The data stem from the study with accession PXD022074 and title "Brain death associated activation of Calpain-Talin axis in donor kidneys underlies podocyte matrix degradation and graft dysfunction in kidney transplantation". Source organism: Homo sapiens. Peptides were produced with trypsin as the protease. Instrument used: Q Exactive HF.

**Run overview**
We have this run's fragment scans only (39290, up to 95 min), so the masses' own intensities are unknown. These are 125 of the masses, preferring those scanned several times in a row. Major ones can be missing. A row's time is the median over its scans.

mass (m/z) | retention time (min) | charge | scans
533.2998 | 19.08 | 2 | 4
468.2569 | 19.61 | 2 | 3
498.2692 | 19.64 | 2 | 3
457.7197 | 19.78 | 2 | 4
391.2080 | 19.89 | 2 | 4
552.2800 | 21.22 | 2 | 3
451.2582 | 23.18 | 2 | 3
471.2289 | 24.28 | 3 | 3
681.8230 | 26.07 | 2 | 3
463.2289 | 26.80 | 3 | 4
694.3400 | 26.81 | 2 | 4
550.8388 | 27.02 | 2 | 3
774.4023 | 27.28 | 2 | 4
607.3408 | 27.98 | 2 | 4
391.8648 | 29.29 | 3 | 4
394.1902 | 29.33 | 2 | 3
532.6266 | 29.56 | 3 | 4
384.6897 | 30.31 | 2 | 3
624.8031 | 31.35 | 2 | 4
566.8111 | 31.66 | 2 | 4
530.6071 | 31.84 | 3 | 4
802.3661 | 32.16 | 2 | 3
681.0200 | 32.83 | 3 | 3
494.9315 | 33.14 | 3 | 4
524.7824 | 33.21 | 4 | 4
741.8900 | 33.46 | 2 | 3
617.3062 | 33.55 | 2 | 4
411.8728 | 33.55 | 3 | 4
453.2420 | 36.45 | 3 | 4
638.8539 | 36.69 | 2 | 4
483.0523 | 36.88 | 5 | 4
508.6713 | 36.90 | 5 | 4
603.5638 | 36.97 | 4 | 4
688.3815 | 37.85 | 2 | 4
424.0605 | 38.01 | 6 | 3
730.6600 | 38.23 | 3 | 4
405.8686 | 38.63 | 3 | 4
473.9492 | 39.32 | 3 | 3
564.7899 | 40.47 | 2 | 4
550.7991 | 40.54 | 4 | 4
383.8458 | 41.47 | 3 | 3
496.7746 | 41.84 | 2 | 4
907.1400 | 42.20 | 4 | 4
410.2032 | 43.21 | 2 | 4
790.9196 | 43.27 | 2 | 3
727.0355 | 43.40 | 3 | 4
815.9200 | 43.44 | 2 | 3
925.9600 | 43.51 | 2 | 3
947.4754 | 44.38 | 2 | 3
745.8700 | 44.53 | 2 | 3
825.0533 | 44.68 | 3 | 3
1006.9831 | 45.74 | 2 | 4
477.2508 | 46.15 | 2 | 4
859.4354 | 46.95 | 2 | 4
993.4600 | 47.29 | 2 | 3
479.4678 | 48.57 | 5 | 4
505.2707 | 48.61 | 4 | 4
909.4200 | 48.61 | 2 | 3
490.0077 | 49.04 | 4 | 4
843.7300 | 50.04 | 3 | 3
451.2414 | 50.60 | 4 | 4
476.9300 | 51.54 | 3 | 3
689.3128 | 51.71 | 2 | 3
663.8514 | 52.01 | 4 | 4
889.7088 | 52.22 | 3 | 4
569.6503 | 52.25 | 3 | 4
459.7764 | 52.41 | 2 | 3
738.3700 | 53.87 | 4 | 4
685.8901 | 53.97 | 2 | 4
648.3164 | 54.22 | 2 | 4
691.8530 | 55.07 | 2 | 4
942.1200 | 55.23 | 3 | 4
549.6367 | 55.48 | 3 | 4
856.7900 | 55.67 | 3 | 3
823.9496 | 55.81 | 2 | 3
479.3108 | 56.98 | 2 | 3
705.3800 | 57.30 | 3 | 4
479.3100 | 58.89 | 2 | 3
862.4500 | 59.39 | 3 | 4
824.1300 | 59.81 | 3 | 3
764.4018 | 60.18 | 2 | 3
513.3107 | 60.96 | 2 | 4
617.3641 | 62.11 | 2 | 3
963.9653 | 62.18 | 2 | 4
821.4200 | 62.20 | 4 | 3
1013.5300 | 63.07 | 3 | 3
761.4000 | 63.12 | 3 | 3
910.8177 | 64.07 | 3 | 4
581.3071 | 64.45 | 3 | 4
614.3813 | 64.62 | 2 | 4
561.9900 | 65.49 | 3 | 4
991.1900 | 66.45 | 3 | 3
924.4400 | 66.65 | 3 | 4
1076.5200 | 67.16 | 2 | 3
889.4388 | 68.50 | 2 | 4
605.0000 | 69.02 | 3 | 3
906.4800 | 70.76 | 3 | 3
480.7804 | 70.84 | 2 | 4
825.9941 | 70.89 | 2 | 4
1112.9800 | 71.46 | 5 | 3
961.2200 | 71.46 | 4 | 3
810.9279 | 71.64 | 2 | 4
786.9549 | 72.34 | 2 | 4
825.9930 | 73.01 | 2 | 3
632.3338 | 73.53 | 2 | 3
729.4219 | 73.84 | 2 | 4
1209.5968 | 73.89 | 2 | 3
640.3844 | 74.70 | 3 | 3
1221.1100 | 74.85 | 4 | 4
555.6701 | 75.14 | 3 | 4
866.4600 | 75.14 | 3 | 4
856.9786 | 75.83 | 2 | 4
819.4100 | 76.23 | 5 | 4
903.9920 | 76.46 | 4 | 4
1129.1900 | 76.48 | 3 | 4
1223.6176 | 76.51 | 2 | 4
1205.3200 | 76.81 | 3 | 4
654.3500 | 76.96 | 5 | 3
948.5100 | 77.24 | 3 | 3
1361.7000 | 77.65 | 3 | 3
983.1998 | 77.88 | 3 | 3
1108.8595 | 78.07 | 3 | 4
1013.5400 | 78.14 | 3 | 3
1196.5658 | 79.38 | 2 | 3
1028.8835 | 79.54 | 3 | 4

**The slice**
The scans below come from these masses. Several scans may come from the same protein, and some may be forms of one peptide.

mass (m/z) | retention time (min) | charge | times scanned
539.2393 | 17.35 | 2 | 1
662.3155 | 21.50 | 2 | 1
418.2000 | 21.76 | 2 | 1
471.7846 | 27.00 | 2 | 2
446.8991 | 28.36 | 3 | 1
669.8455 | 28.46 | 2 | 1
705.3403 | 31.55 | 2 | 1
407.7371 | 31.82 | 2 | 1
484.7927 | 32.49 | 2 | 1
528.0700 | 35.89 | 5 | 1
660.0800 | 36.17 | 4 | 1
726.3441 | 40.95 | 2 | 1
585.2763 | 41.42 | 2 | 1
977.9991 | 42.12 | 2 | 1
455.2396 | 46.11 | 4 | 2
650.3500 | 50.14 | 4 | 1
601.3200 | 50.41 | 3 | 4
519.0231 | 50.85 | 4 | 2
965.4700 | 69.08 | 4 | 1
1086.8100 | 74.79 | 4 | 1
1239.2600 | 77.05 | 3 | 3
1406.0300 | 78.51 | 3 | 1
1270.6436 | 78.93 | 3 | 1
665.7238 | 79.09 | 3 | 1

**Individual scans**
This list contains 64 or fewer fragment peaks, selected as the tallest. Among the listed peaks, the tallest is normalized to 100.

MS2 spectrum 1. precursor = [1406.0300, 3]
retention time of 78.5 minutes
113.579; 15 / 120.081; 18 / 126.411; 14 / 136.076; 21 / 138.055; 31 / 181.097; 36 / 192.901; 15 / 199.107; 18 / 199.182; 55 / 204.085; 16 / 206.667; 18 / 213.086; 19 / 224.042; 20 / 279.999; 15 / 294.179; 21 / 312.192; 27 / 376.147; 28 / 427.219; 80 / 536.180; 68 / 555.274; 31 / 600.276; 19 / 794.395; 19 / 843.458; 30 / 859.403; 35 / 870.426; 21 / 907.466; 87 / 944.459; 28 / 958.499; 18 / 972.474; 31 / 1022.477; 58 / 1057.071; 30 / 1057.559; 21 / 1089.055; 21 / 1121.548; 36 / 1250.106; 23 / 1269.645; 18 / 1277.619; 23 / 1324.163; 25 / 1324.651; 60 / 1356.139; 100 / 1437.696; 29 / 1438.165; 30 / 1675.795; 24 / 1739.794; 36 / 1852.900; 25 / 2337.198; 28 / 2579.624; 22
Fragment assignments:
mz,ion
120.081,F immonium
136.076,Y immonium
199.182,a2
294.179,int. LPT-H2O
312.192,int. LPT
376.147,int. YPD
427.219,int. PTLD
536.180,int. PDYC(+57.02)
555.274,int. PTLDQ
794.395,y6
843.458,y7-CH4SO
870.426,y15(2+)
907.466,y7
1022.477,y8
1057.559,y9-CH4SO
1121.548,y9
1250.106,y21(2+)
1356.139,y23(2+)
1437.696,y24(2+)
1739.794,y15
1852.900,y16
Candidates:
  LLPTLDQNFQVAYPDYC(+57.02)PLLIMTDASLVDLNTRM(+15.99)EK as its M+2 isotope (40%)
  LLPTLDQN(+0.98)FQVAYPDYC(+57.02)PLLIMTDASLVDLNTRM(+15.99)EK as its M+1 isotope (30%)
  LLPTLDQNFQ(+0.98)VAYPDYC(+57.02)PLLIMTDASLVDLNTRM(+15.99)EK as its M+1 isotope (10%)
  LLPTLDQ(+0.98)NFQVAYPDYC(+57.02)PLLIMTDASLVDLNTRM(+15.99)EK as its M+1 isotope (10%)
Source protein: Mitochondrial amidoxime reducing component 2 (MTARC2, Q969Z3)

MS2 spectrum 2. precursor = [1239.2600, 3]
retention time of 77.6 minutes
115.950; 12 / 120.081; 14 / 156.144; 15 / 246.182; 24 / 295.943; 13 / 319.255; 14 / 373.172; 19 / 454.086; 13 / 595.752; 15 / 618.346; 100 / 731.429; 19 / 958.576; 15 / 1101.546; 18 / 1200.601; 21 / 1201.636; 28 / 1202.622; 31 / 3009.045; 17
Fragment assignments:
mz,ion
120.081,F immonium
246.182,y2
373.172,int. GSVE
618.346,y6
731.429,y7
1101.546,b9
1200.601,b10
Candidates:
  MENFRPNIVVTGC(+57.02)DAFEEDTWDELLIGSVEVK as its M+3 isotope (60%)
Source protein: Mitochondrial amidoxime reducing component 2 (MTARC2, Q969Z3), if the peptide is right

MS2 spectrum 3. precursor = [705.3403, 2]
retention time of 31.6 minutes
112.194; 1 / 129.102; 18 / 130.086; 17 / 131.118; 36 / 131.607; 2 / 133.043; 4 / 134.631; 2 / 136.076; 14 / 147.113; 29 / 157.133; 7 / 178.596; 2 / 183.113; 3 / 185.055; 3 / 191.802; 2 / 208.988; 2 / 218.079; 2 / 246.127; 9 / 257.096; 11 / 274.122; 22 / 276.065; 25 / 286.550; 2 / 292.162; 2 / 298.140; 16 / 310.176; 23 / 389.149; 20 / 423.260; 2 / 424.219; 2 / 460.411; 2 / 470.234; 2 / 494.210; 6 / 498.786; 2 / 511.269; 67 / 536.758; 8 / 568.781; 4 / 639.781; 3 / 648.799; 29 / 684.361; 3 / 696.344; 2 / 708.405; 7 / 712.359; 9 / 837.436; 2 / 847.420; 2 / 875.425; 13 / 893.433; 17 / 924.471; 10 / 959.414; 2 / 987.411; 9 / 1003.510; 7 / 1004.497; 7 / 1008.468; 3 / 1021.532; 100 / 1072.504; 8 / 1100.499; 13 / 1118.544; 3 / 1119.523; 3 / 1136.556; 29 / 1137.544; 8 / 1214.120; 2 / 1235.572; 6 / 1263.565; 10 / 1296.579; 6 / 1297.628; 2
Fragment assignments:
mz,ion
129.102,y1-H2O
130.086,y1-NH3
133.043,C(cam) immonium
136.076,Y immonium
147.113,y1
246.127,a2
274.122,b2
276.065,int. C(+57.02)D
292.162,y2-H2O
310.176,y2
389.149,b3
423.260,y3
470.234,int. PSER
494.210,b8(2+)
511.269,y8(2+)
568.781,y9(2+)
648.799,y10(2+)
708.405,y5
712.359,int. PSEREL
837.436,y6
924.471,y7
987.411,b8
1003.510,y8-H2O
1004.497,y8-NH3
1021.532,y8
1072.504,a9
1100.499,b9
1118.544,y9-H2O
1119.523,y9-NH3
1136.556,y9
1235.572,a10
1263.565,b10
1296.579,y10
Candidates:
  LC(+57.02)DPSERELYK (99%)
Source protein: Mitochondrial amidoxime reducing component 2 (MTARC2, Q969Z3)

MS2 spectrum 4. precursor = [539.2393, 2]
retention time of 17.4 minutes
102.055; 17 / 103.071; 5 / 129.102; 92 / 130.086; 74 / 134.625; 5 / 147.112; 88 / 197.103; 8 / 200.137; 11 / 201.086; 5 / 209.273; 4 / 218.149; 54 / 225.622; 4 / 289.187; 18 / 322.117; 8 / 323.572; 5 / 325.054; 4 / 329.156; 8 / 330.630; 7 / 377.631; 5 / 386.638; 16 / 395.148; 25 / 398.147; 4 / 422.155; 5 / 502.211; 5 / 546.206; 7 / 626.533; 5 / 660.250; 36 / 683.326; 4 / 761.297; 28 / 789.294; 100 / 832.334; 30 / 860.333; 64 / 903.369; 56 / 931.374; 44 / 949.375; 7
Fragment assignments:
mz,ion
102.055,E immonium
129.102,y1-H2O
130.086,y1-NH3
147.112,y1
197.103,b2-NH3
200.137,y2-H2O
201.086,int. EA
218.149,y2
289.187,y3
322.117,b6-NH3(2+)
329.156,b3
330.630,b6(2+)
386.638,b7-NH3(2+)
395.148,b7(2+)
422.155,b8-NH3(2+)
502.211,y9-NH3(2+)
546.206,b5
660.250,b6
761.297,a7
789.294,b7
832.334,a8
860.333,b8
903.369,a9
931.374,b9
Candidates:
  GRDC(+57.02)GNEAAK (99%)
Source protein: Mitochondrial amidoxime reducing component 2 (MTARC2, Q969Z3)

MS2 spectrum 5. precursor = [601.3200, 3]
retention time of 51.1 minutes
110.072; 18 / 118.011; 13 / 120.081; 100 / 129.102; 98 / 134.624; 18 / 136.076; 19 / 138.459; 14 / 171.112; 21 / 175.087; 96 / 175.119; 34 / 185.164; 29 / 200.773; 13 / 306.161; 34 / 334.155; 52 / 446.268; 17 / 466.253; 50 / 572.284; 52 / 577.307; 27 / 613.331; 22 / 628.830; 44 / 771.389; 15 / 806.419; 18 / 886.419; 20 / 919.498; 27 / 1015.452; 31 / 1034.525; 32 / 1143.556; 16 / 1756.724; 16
Fragment assignments:
mz,ion
110.072,H immonium
120.081,F immonium
175.119,y1
306.161,a2
334.155,b2
446.268,y4
572.284,y10(2+)
577.307,y5
613.331,b10(2+)
628.830,y11(2+)
771.389,y7
886.419,y8
1015.452,y9
1143.556,y10
Candidates:
  FWLVIKEDGHMVTAR (99%)
Source protein: Mitochondrial amidoxime reducing component 2 (MTARC2, Q969Z3)

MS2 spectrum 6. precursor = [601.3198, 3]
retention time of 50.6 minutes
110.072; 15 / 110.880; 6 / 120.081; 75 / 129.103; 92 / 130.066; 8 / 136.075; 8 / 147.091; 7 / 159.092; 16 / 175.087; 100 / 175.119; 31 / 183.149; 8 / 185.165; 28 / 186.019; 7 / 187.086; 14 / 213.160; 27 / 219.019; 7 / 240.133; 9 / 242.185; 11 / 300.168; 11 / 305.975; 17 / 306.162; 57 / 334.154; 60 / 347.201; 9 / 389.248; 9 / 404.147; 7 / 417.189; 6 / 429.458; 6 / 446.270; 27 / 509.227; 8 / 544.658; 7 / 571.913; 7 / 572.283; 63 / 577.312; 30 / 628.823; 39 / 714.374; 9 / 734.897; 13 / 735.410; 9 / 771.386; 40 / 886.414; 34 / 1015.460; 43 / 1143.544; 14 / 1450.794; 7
The same precursor as scan 5 and at about the same time. The peaks in common include scan 5's y4, y5, y7, y8, y9, y10, y10(2+) and y11(2+).
Fragment assignments:
mz,ion
110.072,H immonium
120.081,F immonium
159.092,W immonium
175.119,y1
185.165,int. LV-CO
213.160,int. LV
242.185,int. IK
300.168,int. WL
306.162,a2
334.154,b2
347.201,y3
446.270,y4
572.283,y10(2+)
577.312,y5
628.823,y11(2+)
714.374,y6
734.897,y13(2+)
771.386,y7
886.414,y8
1015.460,y9
1143.544,y10
1450.794,y13-H2O
Candidates:
  FWLVIKEDGHMVTAR (99%)
Source protein: Mitochondrial amidoxime reducing component 2 (MTARC2, Q969Z3)

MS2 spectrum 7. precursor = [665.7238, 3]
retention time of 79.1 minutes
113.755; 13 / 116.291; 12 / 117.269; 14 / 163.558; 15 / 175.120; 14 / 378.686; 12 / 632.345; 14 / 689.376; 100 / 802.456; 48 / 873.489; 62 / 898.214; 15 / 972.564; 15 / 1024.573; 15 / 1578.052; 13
Fragment assignments:
mz,ion
175.120,y1
632.345,y5
689.376,y6
802.456,y7
873.489,y8
972.564,y9
Candidates:
  WLGVAALGLAAVALGTVAWR (90%)
Source protein: Mitochondrial amidoxime reducing component 2 (MTARC2, Q969Z3)

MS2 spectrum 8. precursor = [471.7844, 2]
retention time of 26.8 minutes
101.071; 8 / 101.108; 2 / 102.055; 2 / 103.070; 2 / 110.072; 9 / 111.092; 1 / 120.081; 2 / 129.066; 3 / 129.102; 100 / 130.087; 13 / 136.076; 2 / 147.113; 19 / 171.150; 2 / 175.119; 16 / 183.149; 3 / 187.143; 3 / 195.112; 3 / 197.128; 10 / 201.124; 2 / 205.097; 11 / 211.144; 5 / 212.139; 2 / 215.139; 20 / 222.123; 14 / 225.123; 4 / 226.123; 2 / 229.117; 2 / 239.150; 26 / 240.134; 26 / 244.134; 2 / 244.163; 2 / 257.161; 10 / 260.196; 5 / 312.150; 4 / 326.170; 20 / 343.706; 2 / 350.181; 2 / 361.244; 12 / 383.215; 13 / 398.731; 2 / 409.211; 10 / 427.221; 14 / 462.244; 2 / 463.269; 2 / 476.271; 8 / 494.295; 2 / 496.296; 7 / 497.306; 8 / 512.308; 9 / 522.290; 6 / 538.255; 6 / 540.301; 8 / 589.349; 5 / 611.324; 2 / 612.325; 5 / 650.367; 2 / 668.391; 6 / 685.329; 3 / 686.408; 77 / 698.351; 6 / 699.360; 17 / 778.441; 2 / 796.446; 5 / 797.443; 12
Fragment assignments:
mz,ion
101.071,Q immonium
101.108,a1
129.102,y1-H2O
130.087,y1-NH3
147.113,y1
239.150,b2-H2O
240.134,b2-NH3
257.161,b2
260.196,y2
326.170,int. PLD
343.706,y6(2+)
361.244,y3
398.731,b7(2+)
427.221,int. PLDT
463.269,precursor-NH3(2+)
476.271,y4
540.301,int. PLDTL
589.349,y5
668.391,y6-H2O
686.408,y6
778.441,b7-H2O
797.443,y7-NH3
Candidates:
  KQPLDTLK (99%)
Source protein: Mitochondrial amidoxime reducing component 2 (MTARC2, Q969Z3)

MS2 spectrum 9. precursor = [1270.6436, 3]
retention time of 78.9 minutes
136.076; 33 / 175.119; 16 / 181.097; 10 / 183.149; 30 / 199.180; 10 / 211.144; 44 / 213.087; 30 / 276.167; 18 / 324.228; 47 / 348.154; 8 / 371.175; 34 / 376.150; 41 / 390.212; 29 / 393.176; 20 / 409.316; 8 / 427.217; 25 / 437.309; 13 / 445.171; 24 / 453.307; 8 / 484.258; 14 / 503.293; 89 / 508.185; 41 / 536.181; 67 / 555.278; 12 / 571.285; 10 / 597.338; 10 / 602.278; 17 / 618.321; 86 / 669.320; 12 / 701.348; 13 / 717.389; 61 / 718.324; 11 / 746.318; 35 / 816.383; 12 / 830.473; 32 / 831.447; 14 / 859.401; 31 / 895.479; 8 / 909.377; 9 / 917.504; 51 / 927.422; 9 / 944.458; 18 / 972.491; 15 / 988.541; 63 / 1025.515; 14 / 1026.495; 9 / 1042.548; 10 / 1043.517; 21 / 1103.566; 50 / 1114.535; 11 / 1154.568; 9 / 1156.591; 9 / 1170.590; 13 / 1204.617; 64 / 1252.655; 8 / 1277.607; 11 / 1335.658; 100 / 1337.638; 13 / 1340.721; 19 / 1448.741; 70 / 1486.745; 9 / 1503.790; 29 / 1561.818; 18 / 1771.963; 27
Fragment assignments:
mz,ion
136.076,Y immonium
175.119,y1
183.149,int. LP-CO
199.180,a2
211.144,int. LP
213.087,int. PD
276.167,y2
324.228,b3
371.175,int. C(+57.02)PL
376.150,int. YPD
390.212,y3
427.217,int. PTLD
437.309,int. PLLI
484.258,int. C(+57.02)PLL
503.293,y4
536.181,int. PDYC(+57.02)
555.278,int. PTLDQ
618.321,y5
669.320,int. PTLDQN
717.389,y6
746.318,int. PDYC(+57.02)PL
830.473,y7
917.504,y8
988.541,y9
1042.548,b9
1103.566,y10
1204.617,y11
1252.655,b11-NH3
1335.658,y12
1340.721,b12
1448.741,y13
1486.745,b13-NH3
1503.790,b13
1561.818,y14
1771.963,y16
Candidates:
  LLPTLDQNFQVAYPDYC(+57.02)PLLIMTDASLVDLNTR (98%)
Source protein: Mitochondrial amidoxime reducing component 2 (MTARC2, Q969Z3)

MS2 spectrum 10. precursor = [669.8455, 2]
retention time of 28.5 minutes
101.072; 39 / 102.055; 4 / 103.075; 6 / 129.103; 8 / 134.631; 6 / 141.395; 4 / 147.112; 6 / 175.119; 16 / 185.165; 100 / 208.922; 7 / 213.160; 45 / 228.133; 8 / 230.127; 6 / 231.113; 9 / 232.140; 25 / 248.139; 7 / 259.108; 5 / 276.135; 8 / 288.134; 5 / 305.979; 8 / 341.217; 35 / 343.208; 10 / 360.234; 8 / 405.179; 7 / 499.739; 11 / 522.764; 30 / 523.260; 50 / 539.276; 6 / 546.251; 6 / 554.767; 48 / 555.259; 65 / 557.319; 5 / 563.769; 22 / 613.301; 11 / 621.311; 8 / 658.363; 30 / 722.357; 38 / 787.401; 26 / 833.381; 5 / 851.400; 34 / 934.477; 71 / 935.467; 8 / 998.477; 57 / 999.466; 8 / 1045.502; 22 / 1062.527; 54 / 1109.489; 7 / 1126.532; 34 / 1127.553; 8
Fragment assignments:
mz,ion
101.072,Q immonium
102.055,E immonium
175.119,y1
185.165,a2
213.160,b2
228.133,int. VQ
232.140,y2
248.139,int. QF-CO
276.135,int. QF
341.217,b3
343.208,y3-NH3
360.234,y3
499.739,y8(2+)
554.767,y9-H2O(2+)
555.259,y9-NH3(2+)
563.769,y9(2+)
613.301,y10(2+)
621.311,y5
658.363,y6-CH4SO
722.357,y6
787.401,y7-CH4SO
833.381,y7-H2O
851.400,y7
934.477,y8-CH4SO
998.477,y8
1062.527,y9-CH4SO
1109.489,y9-NH3
1126.532,y9
Candidates:
  LVQFETNM(+15.99)KGR (99%)
Source protein: Mitochondrial amidoxime reducing component 2 (MTARC2, Q969Z3)

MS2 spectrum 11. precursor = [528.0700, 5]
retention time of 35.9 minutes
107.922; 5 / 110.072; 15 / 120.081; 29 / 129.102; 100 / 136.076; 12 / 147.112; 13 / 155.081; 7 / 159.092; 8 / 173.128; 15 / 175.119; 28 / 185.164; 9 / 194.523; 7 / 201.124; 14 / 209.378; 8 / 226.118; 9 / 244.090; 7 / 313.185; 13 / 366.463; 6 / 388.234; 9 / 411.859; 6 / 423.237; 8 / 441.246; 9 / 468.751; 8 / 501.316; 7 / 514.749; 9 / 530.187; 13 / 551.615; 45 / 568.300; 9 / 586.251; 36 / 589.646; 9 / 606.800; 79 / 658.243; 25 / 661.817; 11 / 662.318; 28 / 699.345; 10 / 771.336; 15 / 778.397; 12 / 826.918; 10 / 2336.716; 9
Fragment assignments:
mz,ion
110.072,H immonium
175.119,y1
226.118,int. QP
313.185,int. PSK
441.246,int. PSKQ
514.749,y8(2+)
530.187,b5
551.615,y14(3+)
586.251,y4
606.800,y10(2+)
658.243,b6
661.817,y11-H2O(2+)
662.318,y11-NH3(2+)
699.345,y5
771.336,b7
778.397,y13(2+)
826.918,y14(2+)
Candidates:
  APDMDQLVLPSKQPSSNKLHNC(+57.02)R as its M+1 isotope (90%)
Source protein: Mitochondrial amidoxime reducing component 2 (MTARC2, Q969Z3)

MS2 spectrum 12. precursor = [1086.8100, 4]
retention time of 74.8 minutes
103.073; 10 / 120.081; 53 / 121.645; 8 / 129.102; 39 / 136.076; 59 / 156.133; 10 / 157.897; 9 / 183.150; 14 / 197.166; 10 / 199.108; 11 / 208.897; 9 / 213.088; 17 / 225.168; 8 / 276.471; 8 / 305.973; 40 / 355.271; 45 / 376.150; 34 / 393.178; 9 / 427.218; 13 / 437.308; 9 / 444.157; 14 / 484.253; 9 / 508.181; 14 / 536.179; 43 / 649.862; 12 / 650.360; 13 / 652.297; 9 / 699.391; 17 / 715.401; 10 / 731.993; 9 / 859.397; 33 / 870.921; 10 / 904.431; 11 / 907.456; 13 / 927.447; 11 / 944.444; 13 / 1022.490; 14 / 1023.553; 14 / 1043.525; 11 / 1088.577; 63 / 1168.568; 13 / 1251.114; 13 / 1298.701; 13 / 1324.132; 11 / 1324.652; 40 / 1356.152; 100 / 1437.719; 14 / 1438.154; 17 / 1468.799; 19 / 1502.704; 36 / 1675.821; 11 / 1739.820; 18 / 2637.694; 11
Fragment assignments:
mz,ion
120.081,F immonium
129.102,y1-H2O
136.076,Y immonium
199.108,int. PT
213.088,int. PD
355.271,b3
376.150,int. YPD
427.218,int. PTLD
437.308,int. PLLI
484.253,int. C(+57.02)PLL
536.179,int. PDYC(+57.02)
649.862,b11(2+)
650.360,b11(2+)+i
699.391,b12(2+)
904.431,y23(3+)
907.456,y7
1022.490,y8
1088.577,y19(2+)
1168.568,y20(2+)
1298.701,b11
1356.152,y23(2+)
1468.799,b13
1675.821,y15-CH4SO
1739.820,y15
Candidates:
  KLLPTLDQNFQVAYPDYC(+57.02)PLLIMTDASLVDLNTRM(+15.99)EK as its M+2 isotope (90%)
Source protein: Mitochondrial amidoxime reducing component 2 (MTARC2, Q969Z3)

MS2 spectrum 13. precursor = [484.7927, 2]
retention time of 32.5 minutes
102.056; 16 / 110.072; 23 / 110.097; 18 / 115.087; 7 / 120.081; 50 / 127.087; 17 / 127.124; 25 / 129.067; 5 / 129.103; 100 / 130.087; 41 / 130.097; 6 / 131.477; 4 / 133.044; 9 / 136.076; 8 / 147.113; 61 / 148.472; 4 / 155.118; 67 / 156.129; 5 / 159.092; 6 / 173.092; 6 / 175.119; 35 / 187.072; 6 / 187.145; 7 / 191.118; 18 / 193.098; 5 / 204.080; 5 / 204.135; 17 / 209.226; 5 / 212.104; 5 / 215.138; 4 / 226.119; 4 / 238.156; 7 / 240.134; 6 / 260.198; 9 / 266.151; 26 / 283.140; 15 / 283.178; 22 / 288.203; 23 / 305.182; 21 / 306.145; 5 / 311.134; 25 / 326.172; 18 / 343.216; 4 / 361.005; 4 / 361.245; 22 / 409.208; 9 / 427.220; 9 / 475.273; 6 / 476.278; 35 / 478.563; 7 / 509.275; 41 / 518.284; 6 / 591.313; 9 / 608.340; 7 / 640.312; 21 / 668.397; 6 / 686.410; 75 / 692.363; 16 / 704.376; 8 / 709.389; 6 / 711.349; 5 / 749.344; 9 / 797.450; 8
Relative to scan 8, this peptide measures about 26.02 Da heavier. The peaks in common include that scan's y1, y2, y3, y4 and y6. Moved by the same mass: that scan's b2 to 283.178.
Fragment assignments:
mz,ion
127.124,a1
129.103,y1-H2O
130.087,y1-NH3
147.113,y1
155.118,b1
187.145,int. TL-CO
215.138,int. TL
226.119,int. QP
238.156,b4-H2O(2+)
260.198,y2
266.151,b2-NH3
283.178,b2
326.172,int. PLD
361.245,y3
427.220,int. PLDT
476.278,y4
591.313,b5-NH3
608.340,b5
668.397,y6-H2O
686.410,y6
692.363,b6-NH3
709.389,b6
797.450,y7-NH3
Candidates:
  (+26.02)-KQPLDTLK (90%)
Source protein: Mitochondrial amidoxime reducing component 2 (MTARC2, Q969Z3)

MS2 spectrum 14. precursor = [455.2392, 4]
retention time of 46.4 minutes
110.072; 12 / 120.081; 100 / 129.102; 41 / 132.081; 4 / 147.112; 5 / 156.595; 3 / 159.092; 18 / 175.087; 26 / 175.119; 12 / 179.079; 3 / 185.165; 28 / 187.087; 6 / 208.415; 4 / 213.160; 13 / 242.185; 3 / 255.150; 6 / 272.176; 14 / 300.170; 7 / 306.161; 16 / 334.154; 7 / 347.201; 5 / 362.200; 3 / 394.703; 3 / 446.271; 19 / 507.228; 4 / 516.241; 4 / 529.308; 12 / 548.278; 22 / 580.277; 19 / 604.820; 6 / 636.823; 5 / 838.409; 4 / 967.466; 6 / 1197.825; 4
Compared with scan 5, the neutral mass is about 15.99 Da heavier. Recurring here: that scan's b2, y1 and y4. Shifted by that mass, divided by the ion's charge: that scan's y10(2+) to 580.277, y11(2+) to 636.823.
Fragment assignments:
mz,ion
110.072,H immonium
120.081,F immonium
159.092,W immonium
175.119,y1
185.165,int. LV-CO
213.160,int. LV
242.185,int. IK
272.176,int. WL-CO
300.170,int. WL
306.161,a2
334.154,b2
347.201,y3
446.271,y4
507.228,y9-H2O(2+)
529.308,y5-CH4SO
548.278,y10-CH4SO(2+)
580.277,y10(2+)
604.820,y11-CH4SO(2+)
636.823,y11(2+)
Candidates:
  FWLVIKEDGHM(+15.99)VTAR (99%)
Source protein: Mitochondrial amidoxime reducing component 2 (MTARC2, Q969Z3)

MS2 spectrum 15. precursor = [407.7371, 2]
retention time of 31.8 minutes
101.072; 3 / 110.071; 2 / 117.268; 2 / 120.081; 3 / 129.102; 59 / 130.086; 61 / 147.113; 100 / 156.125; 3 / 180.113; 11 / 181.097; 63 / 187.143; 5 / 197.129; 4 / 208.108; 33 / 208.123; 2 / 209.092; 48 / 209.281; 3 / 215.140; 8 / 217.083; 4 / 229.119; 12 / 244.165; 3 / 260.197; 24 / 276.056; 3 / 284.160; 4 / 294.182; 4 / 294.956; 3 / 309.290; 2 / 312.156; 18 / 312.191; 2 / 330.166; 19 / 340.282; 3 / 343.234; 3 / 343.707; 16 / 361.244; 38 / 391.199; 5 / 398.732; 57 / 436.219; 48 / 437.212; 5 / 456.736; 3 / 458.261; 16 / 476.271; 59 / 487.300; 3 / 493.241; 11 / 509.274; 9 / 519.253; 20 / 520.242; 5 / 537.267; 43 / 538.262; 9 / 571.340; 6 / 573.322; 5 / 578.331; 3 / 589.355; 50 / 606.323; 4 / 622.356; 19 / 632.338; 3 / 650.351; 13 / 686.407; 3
Relative to scan 8, this peptide measures about 128.09 Da lighter. Recurring here: that scan's y1, y2, y3, y4, y5, y6 and y6(2+).
Fragment assignments:
mz,ion
101.072,a1
129.102,y1-H2O
130.086,y1-NH3
147.113,y1
187.143,int. TL-CO
197.129,int. TL-H2O
208.108,b2-H2O
209.092,b2-NH3
215.140,int. TL
217.083,int. DT
229.119,int. LD
260.197,y2
312.156,int. LDT-H2O
330.166,int. LDT
343.234,y3-H2O
343.707,y6(2+)
361.244,y3
398.732,precursor-H2O(2+)
436.219,b4-H2O
458.261,y4-H2O
476.271,y4
537.267,b5-H2O
571.340,y5-H2O
589.355,y5
650.351,b6-H2O
686.407,y6
Candidates:
  QPLDTLK (99%)
Source protein: Mitochondrial amidoxime reducing component 2 (MTARC2, Q969Z3) (or a close relative)

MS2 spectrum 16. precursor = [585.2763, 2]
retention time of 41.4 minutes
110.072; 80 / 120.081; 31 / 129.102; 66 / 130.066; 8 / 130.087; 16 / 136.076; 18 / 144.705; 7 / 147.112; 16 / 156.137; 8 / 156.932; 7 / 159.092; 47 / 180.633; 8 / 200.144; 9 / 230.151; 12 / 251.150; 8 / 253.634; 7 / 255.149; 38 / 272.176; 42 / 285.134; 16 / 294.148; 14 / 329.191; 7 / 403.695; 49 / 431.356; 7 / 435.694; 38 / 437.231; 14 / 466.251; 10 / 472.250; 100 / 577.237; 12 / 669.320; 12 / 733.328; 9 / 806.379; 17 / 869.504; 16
Fragment assignments: -
Candidates: no confident match

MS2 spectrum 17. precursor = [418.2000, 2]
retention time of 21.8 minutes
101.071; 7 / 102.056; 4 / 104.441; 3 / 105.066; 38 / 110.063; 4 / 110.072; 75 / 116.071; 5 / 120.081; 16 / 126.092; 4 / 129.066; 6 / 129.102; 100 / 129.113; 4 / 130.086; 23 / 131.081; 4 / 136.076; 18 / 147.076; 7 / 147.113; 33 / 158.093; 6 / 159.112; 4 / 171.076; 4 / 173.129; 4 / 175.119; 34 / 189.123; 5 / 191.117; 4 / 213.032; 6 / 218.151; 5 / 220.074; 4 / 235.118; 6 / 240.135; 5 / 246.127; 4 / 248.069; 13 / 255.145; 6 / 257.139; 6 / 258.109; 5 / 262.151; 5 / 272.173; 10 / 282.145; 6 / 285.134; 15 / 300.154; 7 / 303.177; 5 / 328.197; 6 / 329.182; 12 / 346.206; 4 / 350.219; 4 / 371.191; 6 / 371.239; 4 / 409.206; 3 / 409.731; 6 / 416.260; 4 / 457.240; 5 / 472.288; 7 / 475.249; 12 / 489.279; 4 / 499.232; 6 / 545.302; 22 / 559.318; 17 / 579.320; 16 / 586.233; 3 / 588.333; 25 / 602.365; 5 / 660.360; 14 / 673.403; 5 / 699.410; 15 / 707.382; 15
Fragment assignments:
mz,ion
101.071,Q immonium
102.056,E immonium
129.102,y1-H2O
130.086,y1-NH3
147.113,y1
218.151,y2
220.074,a2
248.069,b2
328.197,y3-H2O
329.182,y3-NH3
346.206,y3
457.240,y4-H2O
475.249,y4
588.333,y5
Candidates:
  SC(+57.02)LEQAK (90%)
Source protein: Deoxynucleotidyltransferase terminal-interacting protein 1 (DNTTIP1, Q9H147)

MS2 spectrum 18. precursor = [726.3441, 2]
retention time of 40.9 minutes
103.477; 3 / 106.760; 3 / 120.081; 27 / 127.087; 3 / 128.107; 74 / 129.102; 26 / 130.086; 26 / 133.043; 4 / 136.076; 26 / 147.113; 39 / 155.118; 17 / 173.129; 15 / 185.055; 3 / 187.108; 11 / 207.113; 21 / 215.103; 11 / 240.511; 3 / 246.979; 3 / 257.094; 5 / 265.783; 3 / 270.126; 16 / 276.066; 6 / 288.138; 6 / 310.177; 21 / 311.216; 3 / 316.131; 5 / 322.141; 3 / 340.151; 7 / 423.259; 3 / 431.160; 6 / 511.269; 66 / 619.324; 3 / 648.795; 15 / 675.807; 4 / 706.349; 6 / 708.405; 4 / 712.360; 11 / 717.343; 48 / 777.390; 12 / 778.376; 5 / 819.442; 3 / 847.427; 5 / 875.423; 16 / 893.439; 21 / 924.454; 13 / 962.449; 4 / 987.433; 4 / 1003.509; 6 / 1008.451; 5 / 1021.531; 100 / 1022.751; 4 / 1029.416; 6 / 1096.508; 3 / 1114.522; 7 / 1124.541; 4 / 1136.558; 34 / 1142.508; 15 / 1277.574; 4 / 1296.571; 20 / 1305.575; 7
Relative to scan 3, this peptide measures about 42.01 Da heavier. Shared peaks include scan 3's y2, y3, y5, y8, y8(2+), y9, y10 and y10(2+). Shifted by that mass: that scan's b2 to 316.131, b3 to 431.160, b8 to 1029.416, b9 to 1142.508, b10 to 1305.575.
Fragment assignments:
mz,ion
128.107,a1
129.102,y1-H2O
130.086,y1-NH3
133.043,C(cam) immonium
136.076,Y immonium
147.113,y1
276.066,int. C(+57.02)D
288.138,a2
310.177,y2
316.131,b2
423.259,y3
431.160,b3
511.269,y8(2+)
648.795,y10(2+)
708.405,y5
712.360,int. PSEREL
717.343,precursor-H2O(2+)
819.442,y6-H2O
1003.509,y8-H2O
1021.531,y8
1029.416,b8
1114.522,a9
1136.558,y9
1142.508,b9
1277.574,a10
1296.571,y10
1305.575,b10
Candidates:
  (+42.01)-LC(+57.02)DPSERELYK (90%)
Source protein: Mitochondrial amidoxime reducing component 2 (MTARC2, Q969Z3)

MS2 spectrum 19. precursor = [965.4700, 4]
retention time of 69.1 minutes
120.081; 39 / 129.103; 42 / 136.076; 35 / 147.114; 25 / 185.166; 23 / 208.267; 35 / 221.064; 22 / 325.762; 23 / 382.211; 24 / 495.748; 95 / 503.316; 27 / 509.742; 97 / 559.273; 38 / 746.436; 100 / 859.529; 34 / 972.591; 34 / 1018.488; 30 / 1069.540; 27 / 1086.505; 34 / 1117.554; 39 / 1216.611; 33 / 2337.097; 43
Fragment assignments:
mz,ion
120.081,F immonium
129.103,y1-H2O
147.114,y1
503.316,y4
509.742,b8(2+)
559.273,b9(2+)
746.436,y7
859.529,y8
972.591,y9
1018.488,b8
1117.554,b9
1216.611,b10
Candidates:
  M(+15.99)ENFRPNIVVTGC(+57.02)DAFEEDTWDELLIGSVEVKK as its M+2 isotope (85%)
Source protein: Mitochondrial amidoxime reducing component 2 (MTARC2, Q969Z3)

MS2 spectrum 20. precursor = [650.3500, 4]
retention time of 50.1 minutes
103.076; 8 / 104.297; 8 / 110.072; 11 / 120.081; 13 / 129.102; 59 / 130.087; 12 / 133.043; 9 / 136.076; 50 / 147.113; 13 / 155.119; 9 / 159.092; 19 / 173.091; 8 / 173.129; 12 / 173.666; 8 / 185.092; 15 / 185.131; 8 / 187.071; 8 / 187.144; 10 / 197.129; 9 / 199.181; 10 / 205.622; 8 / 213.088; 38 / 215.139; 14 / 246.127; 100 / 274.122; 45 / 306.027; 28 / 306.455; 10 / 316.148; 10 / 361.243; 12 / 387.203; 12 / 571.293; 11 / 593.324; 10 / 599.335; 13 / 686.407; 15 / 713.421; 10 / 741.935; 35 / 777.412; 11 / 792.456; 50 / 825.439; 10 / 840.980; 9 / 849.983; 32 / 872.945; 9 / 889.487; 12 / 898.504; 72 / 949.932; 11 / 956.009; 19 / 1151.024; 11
Compared with scan 8, the neutral mass is about 1655.82 Da heavier. The peaks in common include scan 8's y1, y3 and y6.
Fragment assignments:
mz,ion
129.102,y1-H2O
130.087,y1-NH3
133.043,a1
147.113,y1
185.092,int. DP-CO
187.144,int. LT-CO
197.129,int. LT-H2O
213.088,int. DP
215.139,int. LT
246.127,a2
274.122,b2
316.148,int. TVD
361.243,y3
387.203,b3
571.293,b5-H2O
599.335,y16(3+)
686.407,y6
713.421,y12(2+)
741.935,y13(2+)
792.456,y14(2+)
840.980,y15-H2O(2+)
849.983,y15(2+)
889.487,y16-H2O(2+)
898.504,y16(2+)
956.009,y17(2+)
Candidates:
  C(+57.02)ILTTVDPDTGVIDRKQPLDTLK (99%)
Source protein: Mitochondrial amidoxime reducing component 2 (MTARC2, Q969Z3)

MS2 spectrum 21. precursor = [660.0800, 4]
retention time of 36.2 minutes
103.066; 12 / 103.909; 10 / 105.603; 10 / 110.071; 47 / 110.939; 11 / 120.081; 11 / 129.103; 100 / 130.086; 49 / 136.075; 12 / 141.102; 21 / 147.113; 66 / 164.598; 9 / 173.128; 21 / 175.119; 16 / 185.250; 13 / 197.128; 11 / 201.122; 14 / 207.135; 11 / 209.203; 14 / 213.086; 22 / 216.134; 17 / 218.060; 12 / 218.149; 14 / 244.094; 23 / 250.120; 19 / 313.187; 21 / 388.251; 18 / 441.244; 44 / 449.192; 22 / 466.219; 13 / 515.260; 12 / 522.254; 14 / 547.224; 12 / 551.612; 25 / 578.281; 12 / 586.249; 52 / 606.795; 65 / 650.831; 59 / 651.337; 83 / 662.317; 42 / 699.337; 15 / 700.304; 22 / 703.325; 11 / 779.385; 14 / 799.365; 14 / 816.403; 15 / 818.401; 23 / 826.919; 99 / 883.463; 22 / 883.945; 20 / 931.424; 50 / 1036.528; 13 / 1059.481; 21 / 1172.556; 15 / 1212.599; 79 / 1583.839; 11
Fragment assignments:
mz,ion
110.071,H immonium
141.102,a2
175.119,y1
313.187,int. PSK
441.244,int. PSKQ
449.192,y3
551.612,y14(3+)
586.249,y4
606.795,y10(2+)
662.317,y11-NH3(2+)
699.337,y5
818.401,y14-NH3(2+)
826.919,y14(2+)
883.463,y15(2+)
1212.599,y10
Candidates:
  APDMDQLVLPSKQPSSNKLHNC(+57.02)R as its M+2 isotope (65%)
  APDMDQ(+0.98)LVLPSKQPSSNKLHNC(+57.02)R as its M+1 isotope (25%)
Source protein: Mitochondrial amidoxime reducing component 2 (MTARC2, Q969Z3)

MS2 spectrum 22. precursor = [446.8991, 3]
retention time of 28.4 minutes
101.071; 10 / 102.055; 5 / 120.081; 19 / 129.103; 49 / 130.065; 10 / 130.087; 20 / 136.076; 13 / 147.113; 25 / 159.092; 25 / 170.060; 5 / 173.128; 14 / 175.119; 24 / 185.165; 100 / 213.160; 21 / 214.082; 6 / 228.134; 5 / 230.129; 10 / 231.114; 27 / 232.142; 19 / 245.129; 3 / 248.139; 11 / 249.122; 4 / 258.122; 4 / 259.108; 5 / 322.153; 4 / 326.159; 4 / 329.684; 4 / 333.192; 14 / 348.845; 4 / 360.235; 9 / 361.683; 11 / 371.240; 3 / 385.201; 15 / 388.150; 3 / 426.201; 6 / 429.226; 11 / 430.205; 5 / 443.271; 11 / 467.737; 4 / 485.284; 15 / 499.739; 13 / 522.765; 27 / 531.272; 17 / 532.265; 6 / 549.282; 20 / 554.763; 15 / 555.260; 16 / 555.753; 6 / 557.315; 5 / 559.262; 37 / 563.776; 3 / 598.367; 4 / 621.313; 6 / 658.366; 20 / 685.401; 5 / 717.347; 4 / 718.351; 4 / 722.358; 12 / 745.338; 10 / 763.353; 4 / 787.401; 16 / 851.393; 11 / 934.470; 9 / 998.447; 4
The same neutral mass as scan 10, at another charge and at about the same time. Shared peaks include scan 10's y1, y2, y3, y5, y6, y7, y8(2+) and y9(2+).
Fragment assignments:
mz,ion
101.071,Q immonium
102.055,E immonium
120.081,F immonium
175.119,y1
185.165,a2
213.160,b2
232.142,y2
329.684,y6-CH4SO(2+)
360.235,y3
361.683,y6(2+)
426.201,y7(2+)
443.271,y4-CH4SO
467.737,y8-CH4SO(2+)
499.739,y8(2+)
554.763,y9-H2O(2+)
555.260,y9-NH3(2+)
557.315,y5-CH4SO
563.776,y9(2+)
621.313,y5
658.366,y6-CH4SO
722.358,y6
787.401,y7-CH4SO
851.393,y7
934.470,y8-CH4SO
Candidates:
  LVQFETNM(+15.99)KGR (99%)
Source protein: Mitochondrial amidoxime reducing component 2 (MTARC2, Q969Z3)

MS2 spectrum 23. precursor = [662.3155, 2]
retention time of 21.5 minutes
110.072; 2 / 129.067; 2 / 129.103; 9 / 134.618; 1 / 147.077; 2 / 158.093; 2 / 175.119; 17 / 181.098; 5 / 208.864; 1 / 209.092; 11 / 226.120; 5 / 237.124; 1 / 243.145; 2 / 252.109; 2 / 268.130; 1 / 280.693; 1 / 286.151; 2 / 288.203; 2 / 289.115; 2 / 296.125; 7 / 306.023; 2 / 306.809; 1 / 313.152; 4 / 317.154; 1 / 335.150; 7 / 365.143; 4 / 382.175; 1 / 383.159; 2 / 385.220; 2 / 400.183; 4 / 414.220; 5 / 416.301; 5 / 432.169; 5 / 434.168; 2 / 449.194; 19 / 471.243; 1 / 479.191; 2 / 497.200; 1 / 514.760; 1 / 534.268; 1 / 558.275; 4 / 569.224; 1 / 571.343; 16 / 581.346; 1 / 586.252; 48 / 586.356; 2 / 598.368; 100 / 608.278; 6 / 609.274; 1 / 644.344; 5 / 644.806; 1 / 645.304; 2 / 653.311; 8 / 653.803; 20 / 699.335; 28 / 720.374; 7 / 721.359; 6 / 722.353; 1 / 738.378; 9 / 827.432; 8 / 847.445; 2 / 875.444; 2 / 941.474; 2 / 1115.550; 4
Fragment assignments:
mz,ion
110.072,H immonium
158.093,y1-NH3
175.119,y1
181.098,a2
209.092,b2
243.145,int. NK
252.109,int. HN
268.130,a3
289.115,int. SSN
296.125,b3
313.152,b6(2+)
335.150,y2
365.143,b4-H2O
383.159,b4
414.220,y6(2+)
432.169,y3-NH3
449.194,y3
471.243,y7(2+)
479.191,b5-H2O
497.200,b5
514.760,y8(2+)
558.275,y9(2+)
569.224,y4-NH3
586.252,y4
608.278,b6-NH3
653.311,precursor-H2O(2+)
653.803,precursor-NH3(2+)
699.335,y5
720.374,b7-H2O
721.359,b7-NH3
738.378,b7
827.432,y6
847.445,a8
875.444,b8
941.474,y7
1115.550,y9
Candidates:
  (-17.03)-QPSSNKLHNC(+57.02)R (99%)
Source protein: Mitochondrial amidoxime reducing component 2 (MTARC2, Q969Z3)

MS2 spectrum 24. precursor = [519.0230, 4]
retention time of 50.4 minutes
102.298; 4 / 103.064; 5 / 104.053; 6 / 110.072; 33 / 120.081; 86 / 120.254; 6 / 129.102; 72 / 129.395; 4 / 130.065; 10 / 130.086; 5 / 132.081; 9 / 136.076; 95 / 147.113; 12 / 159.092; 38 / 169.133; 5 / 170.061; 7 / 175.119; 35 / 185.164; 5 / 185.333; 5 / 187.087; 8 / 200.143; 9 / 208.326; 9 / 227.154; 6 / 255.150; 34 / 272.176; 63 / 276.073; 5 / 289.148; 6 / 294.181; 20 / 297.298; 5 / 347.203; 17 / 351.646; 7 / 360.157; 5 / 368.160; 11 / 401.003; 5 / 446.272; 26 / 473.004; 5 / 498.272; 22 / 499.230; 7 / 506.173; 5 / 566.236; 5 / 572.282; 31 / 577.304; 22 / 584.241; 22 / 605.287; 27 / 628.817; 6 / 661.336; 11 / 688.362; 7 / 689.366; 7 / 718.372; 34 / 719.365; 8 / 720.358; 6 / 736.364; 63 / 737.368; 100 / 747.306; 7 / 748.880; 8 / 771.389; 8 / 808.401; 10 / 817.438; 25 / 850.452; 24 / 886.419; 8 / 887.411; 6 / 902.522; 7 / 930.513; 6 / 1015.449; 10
Compared with scan 5, this peptide measures about 271.12 Da heavier. Shared peaks include that scan's y1, y4, y5, y7, y8, y9, y10(2+) and y11(2+). Shifted by that mass, divided by the ion's charge: scan 5's b2 to 605.287 (b4 here), b10(2+) to 748.880 (b12(2+) here).
Fragment assignments:
mz,ion
104.053,M immonium
110.072,H immonium
120.081,F immonium
159.092,W immonium
175.119,y1
347.203,y3
446.272,y4
499.230,y9-H2O(2+)
572.282,y10(2+)
577.304,y5
605.287,b4
628.817,y11(2+)
718.372,b5
748.880,b12(2+)
771.389,y7
817.438,b6
886.419,y8
902.522,a7
930.513,b7
1015.449,y9
Candidates:
  DRFWLVIKEDGHMVTAR (99%)
Source protein: Mitochondrial amidoxime reducing component 2 (MTARC2, Q969Z3)

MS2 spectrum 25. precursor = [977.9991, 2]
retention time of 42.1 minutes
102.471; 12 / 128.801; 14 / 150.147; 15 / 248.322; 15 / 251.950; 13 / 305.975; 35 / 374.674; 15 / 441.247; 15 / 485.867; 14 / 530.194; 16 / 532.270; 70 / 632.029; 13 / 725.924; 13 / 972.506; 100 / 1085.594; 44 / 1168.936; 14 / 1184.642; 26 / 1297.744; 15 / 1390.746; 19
Fragment assignments:
mz,ion
441.247,int. PSKQ
530.194,b5
532.270,y5
972.506,y9
1085.594,y10
1184.642,y11
1297.744,y12
Candidates:
  APDMDQLVLPSKQPSSNK (90%)
Source protein: Mitochondrial amidoxime reducing component 2 (MTARC2, Q969Z3)

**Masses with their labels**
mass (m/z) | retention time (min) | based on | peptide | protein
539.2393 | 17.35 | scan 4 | GRDC(+57.02)GNEAAK | MTARC2
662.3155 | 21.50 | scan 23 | (-17.03)-QPSSNKLHNC(+57.02)R | MTARC2
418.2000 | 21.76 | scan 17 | SC(+57.02)LEQAK | DNTTIP1
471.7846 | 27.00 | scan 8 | KQPLDTLK | MTARC2
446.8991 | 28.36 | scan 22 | LVQFETNM(+15.99)KGR | MTARC2
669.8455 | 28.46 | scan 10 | LVQFETNM(+15.99)KGR | MTARC2
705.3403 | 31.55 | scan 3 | LC(+57.02)DPSERELYK | MTARC2
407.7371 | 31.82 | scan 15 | QPLDTLK | MTARC2 (or a close relative)
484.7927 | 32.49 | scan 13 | (+26.02)-KQPLDTLK | MTARC2
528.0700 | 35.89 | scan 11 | APDMDQLVLPSKQPSSNKLHNC(+57.02)R as its M+1 isotope | MTARC2
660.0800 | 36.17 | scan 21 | APDMDQLVLPSKQPSSNKLHNC(+57.02)R as its M+2 isotope (uncertain) | MTARC2
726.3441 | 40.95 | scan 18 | (+42.01)-LC(+57.02)DPSERELYK | MTARC2
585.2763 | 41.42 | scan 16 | not assigned | -
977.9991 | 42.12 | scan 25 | APDMDQLVLPSKQPSSNK | MTARC2
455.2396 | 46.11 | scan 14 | FWLVIKEDGHM(+15.99)VTAR | MTARC2
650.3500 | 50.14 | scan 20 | C(+57.02)ILTTVDPDTGVIDRKQPLDTLK | MTARC2
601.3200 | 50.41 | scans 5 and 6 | FWLVIKEDGHMVTAR | MTARC2
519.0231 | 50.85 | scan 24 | DRFWLVIKEDGHMVTAR | MTARC2
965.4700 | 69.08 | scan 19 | M(+15.99)ENFRPNIVVTGC(+57.02)DAFEEDTWDELLIGSVEVKK as its M+2 isotope | MTARC2
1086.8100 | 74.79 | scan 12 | KLLPTLDQNFQVAYPDYC(+57.02)PLLIMTDASLVDLNTRM(+15.99)EK as its M+2 isotope | MTARC2
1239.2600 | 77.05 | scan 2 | MENFRPNIVVTGC(+57.02)DAFEEDTWDELLIGSVEVK as its M+3 isotope (uncertain) | MTARC2, if the peptide is right
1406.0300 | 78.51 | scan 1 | LLPTLDQNFQVAYPDYC(+57.02)PLLIMTDASLVDLNTRM(+15.99)EK as its M+2 isotope (uncertain) | MTARC2
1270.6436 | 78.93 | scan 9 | LLPTLDQNFQVAYPDYC(+57.02)PLLIMTDASLVDLNTR | MTARC2
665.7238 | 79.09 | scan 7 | WLGVAALGLAAVALGTVAWR | MTARC2

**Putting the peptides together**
- Scans 1, 3, 4, 5, 6, 7, 8, 9, 10, 11, 12, 13, 14, 15, 18, 19, 20, 21, 22, 23, 24 and 25: 16 peptides of Mitochondrial amidoxime reducing component 2 (MTARC2, Q969Z3). These scans cover residues 22-41, 90-106, 127-149, 157-166, 179-189, 193-229, 233-265, 272-294 and 298-308 of its 335 residues. 1 of the peptides could also come from a close relative. Scan 2 may belong here too.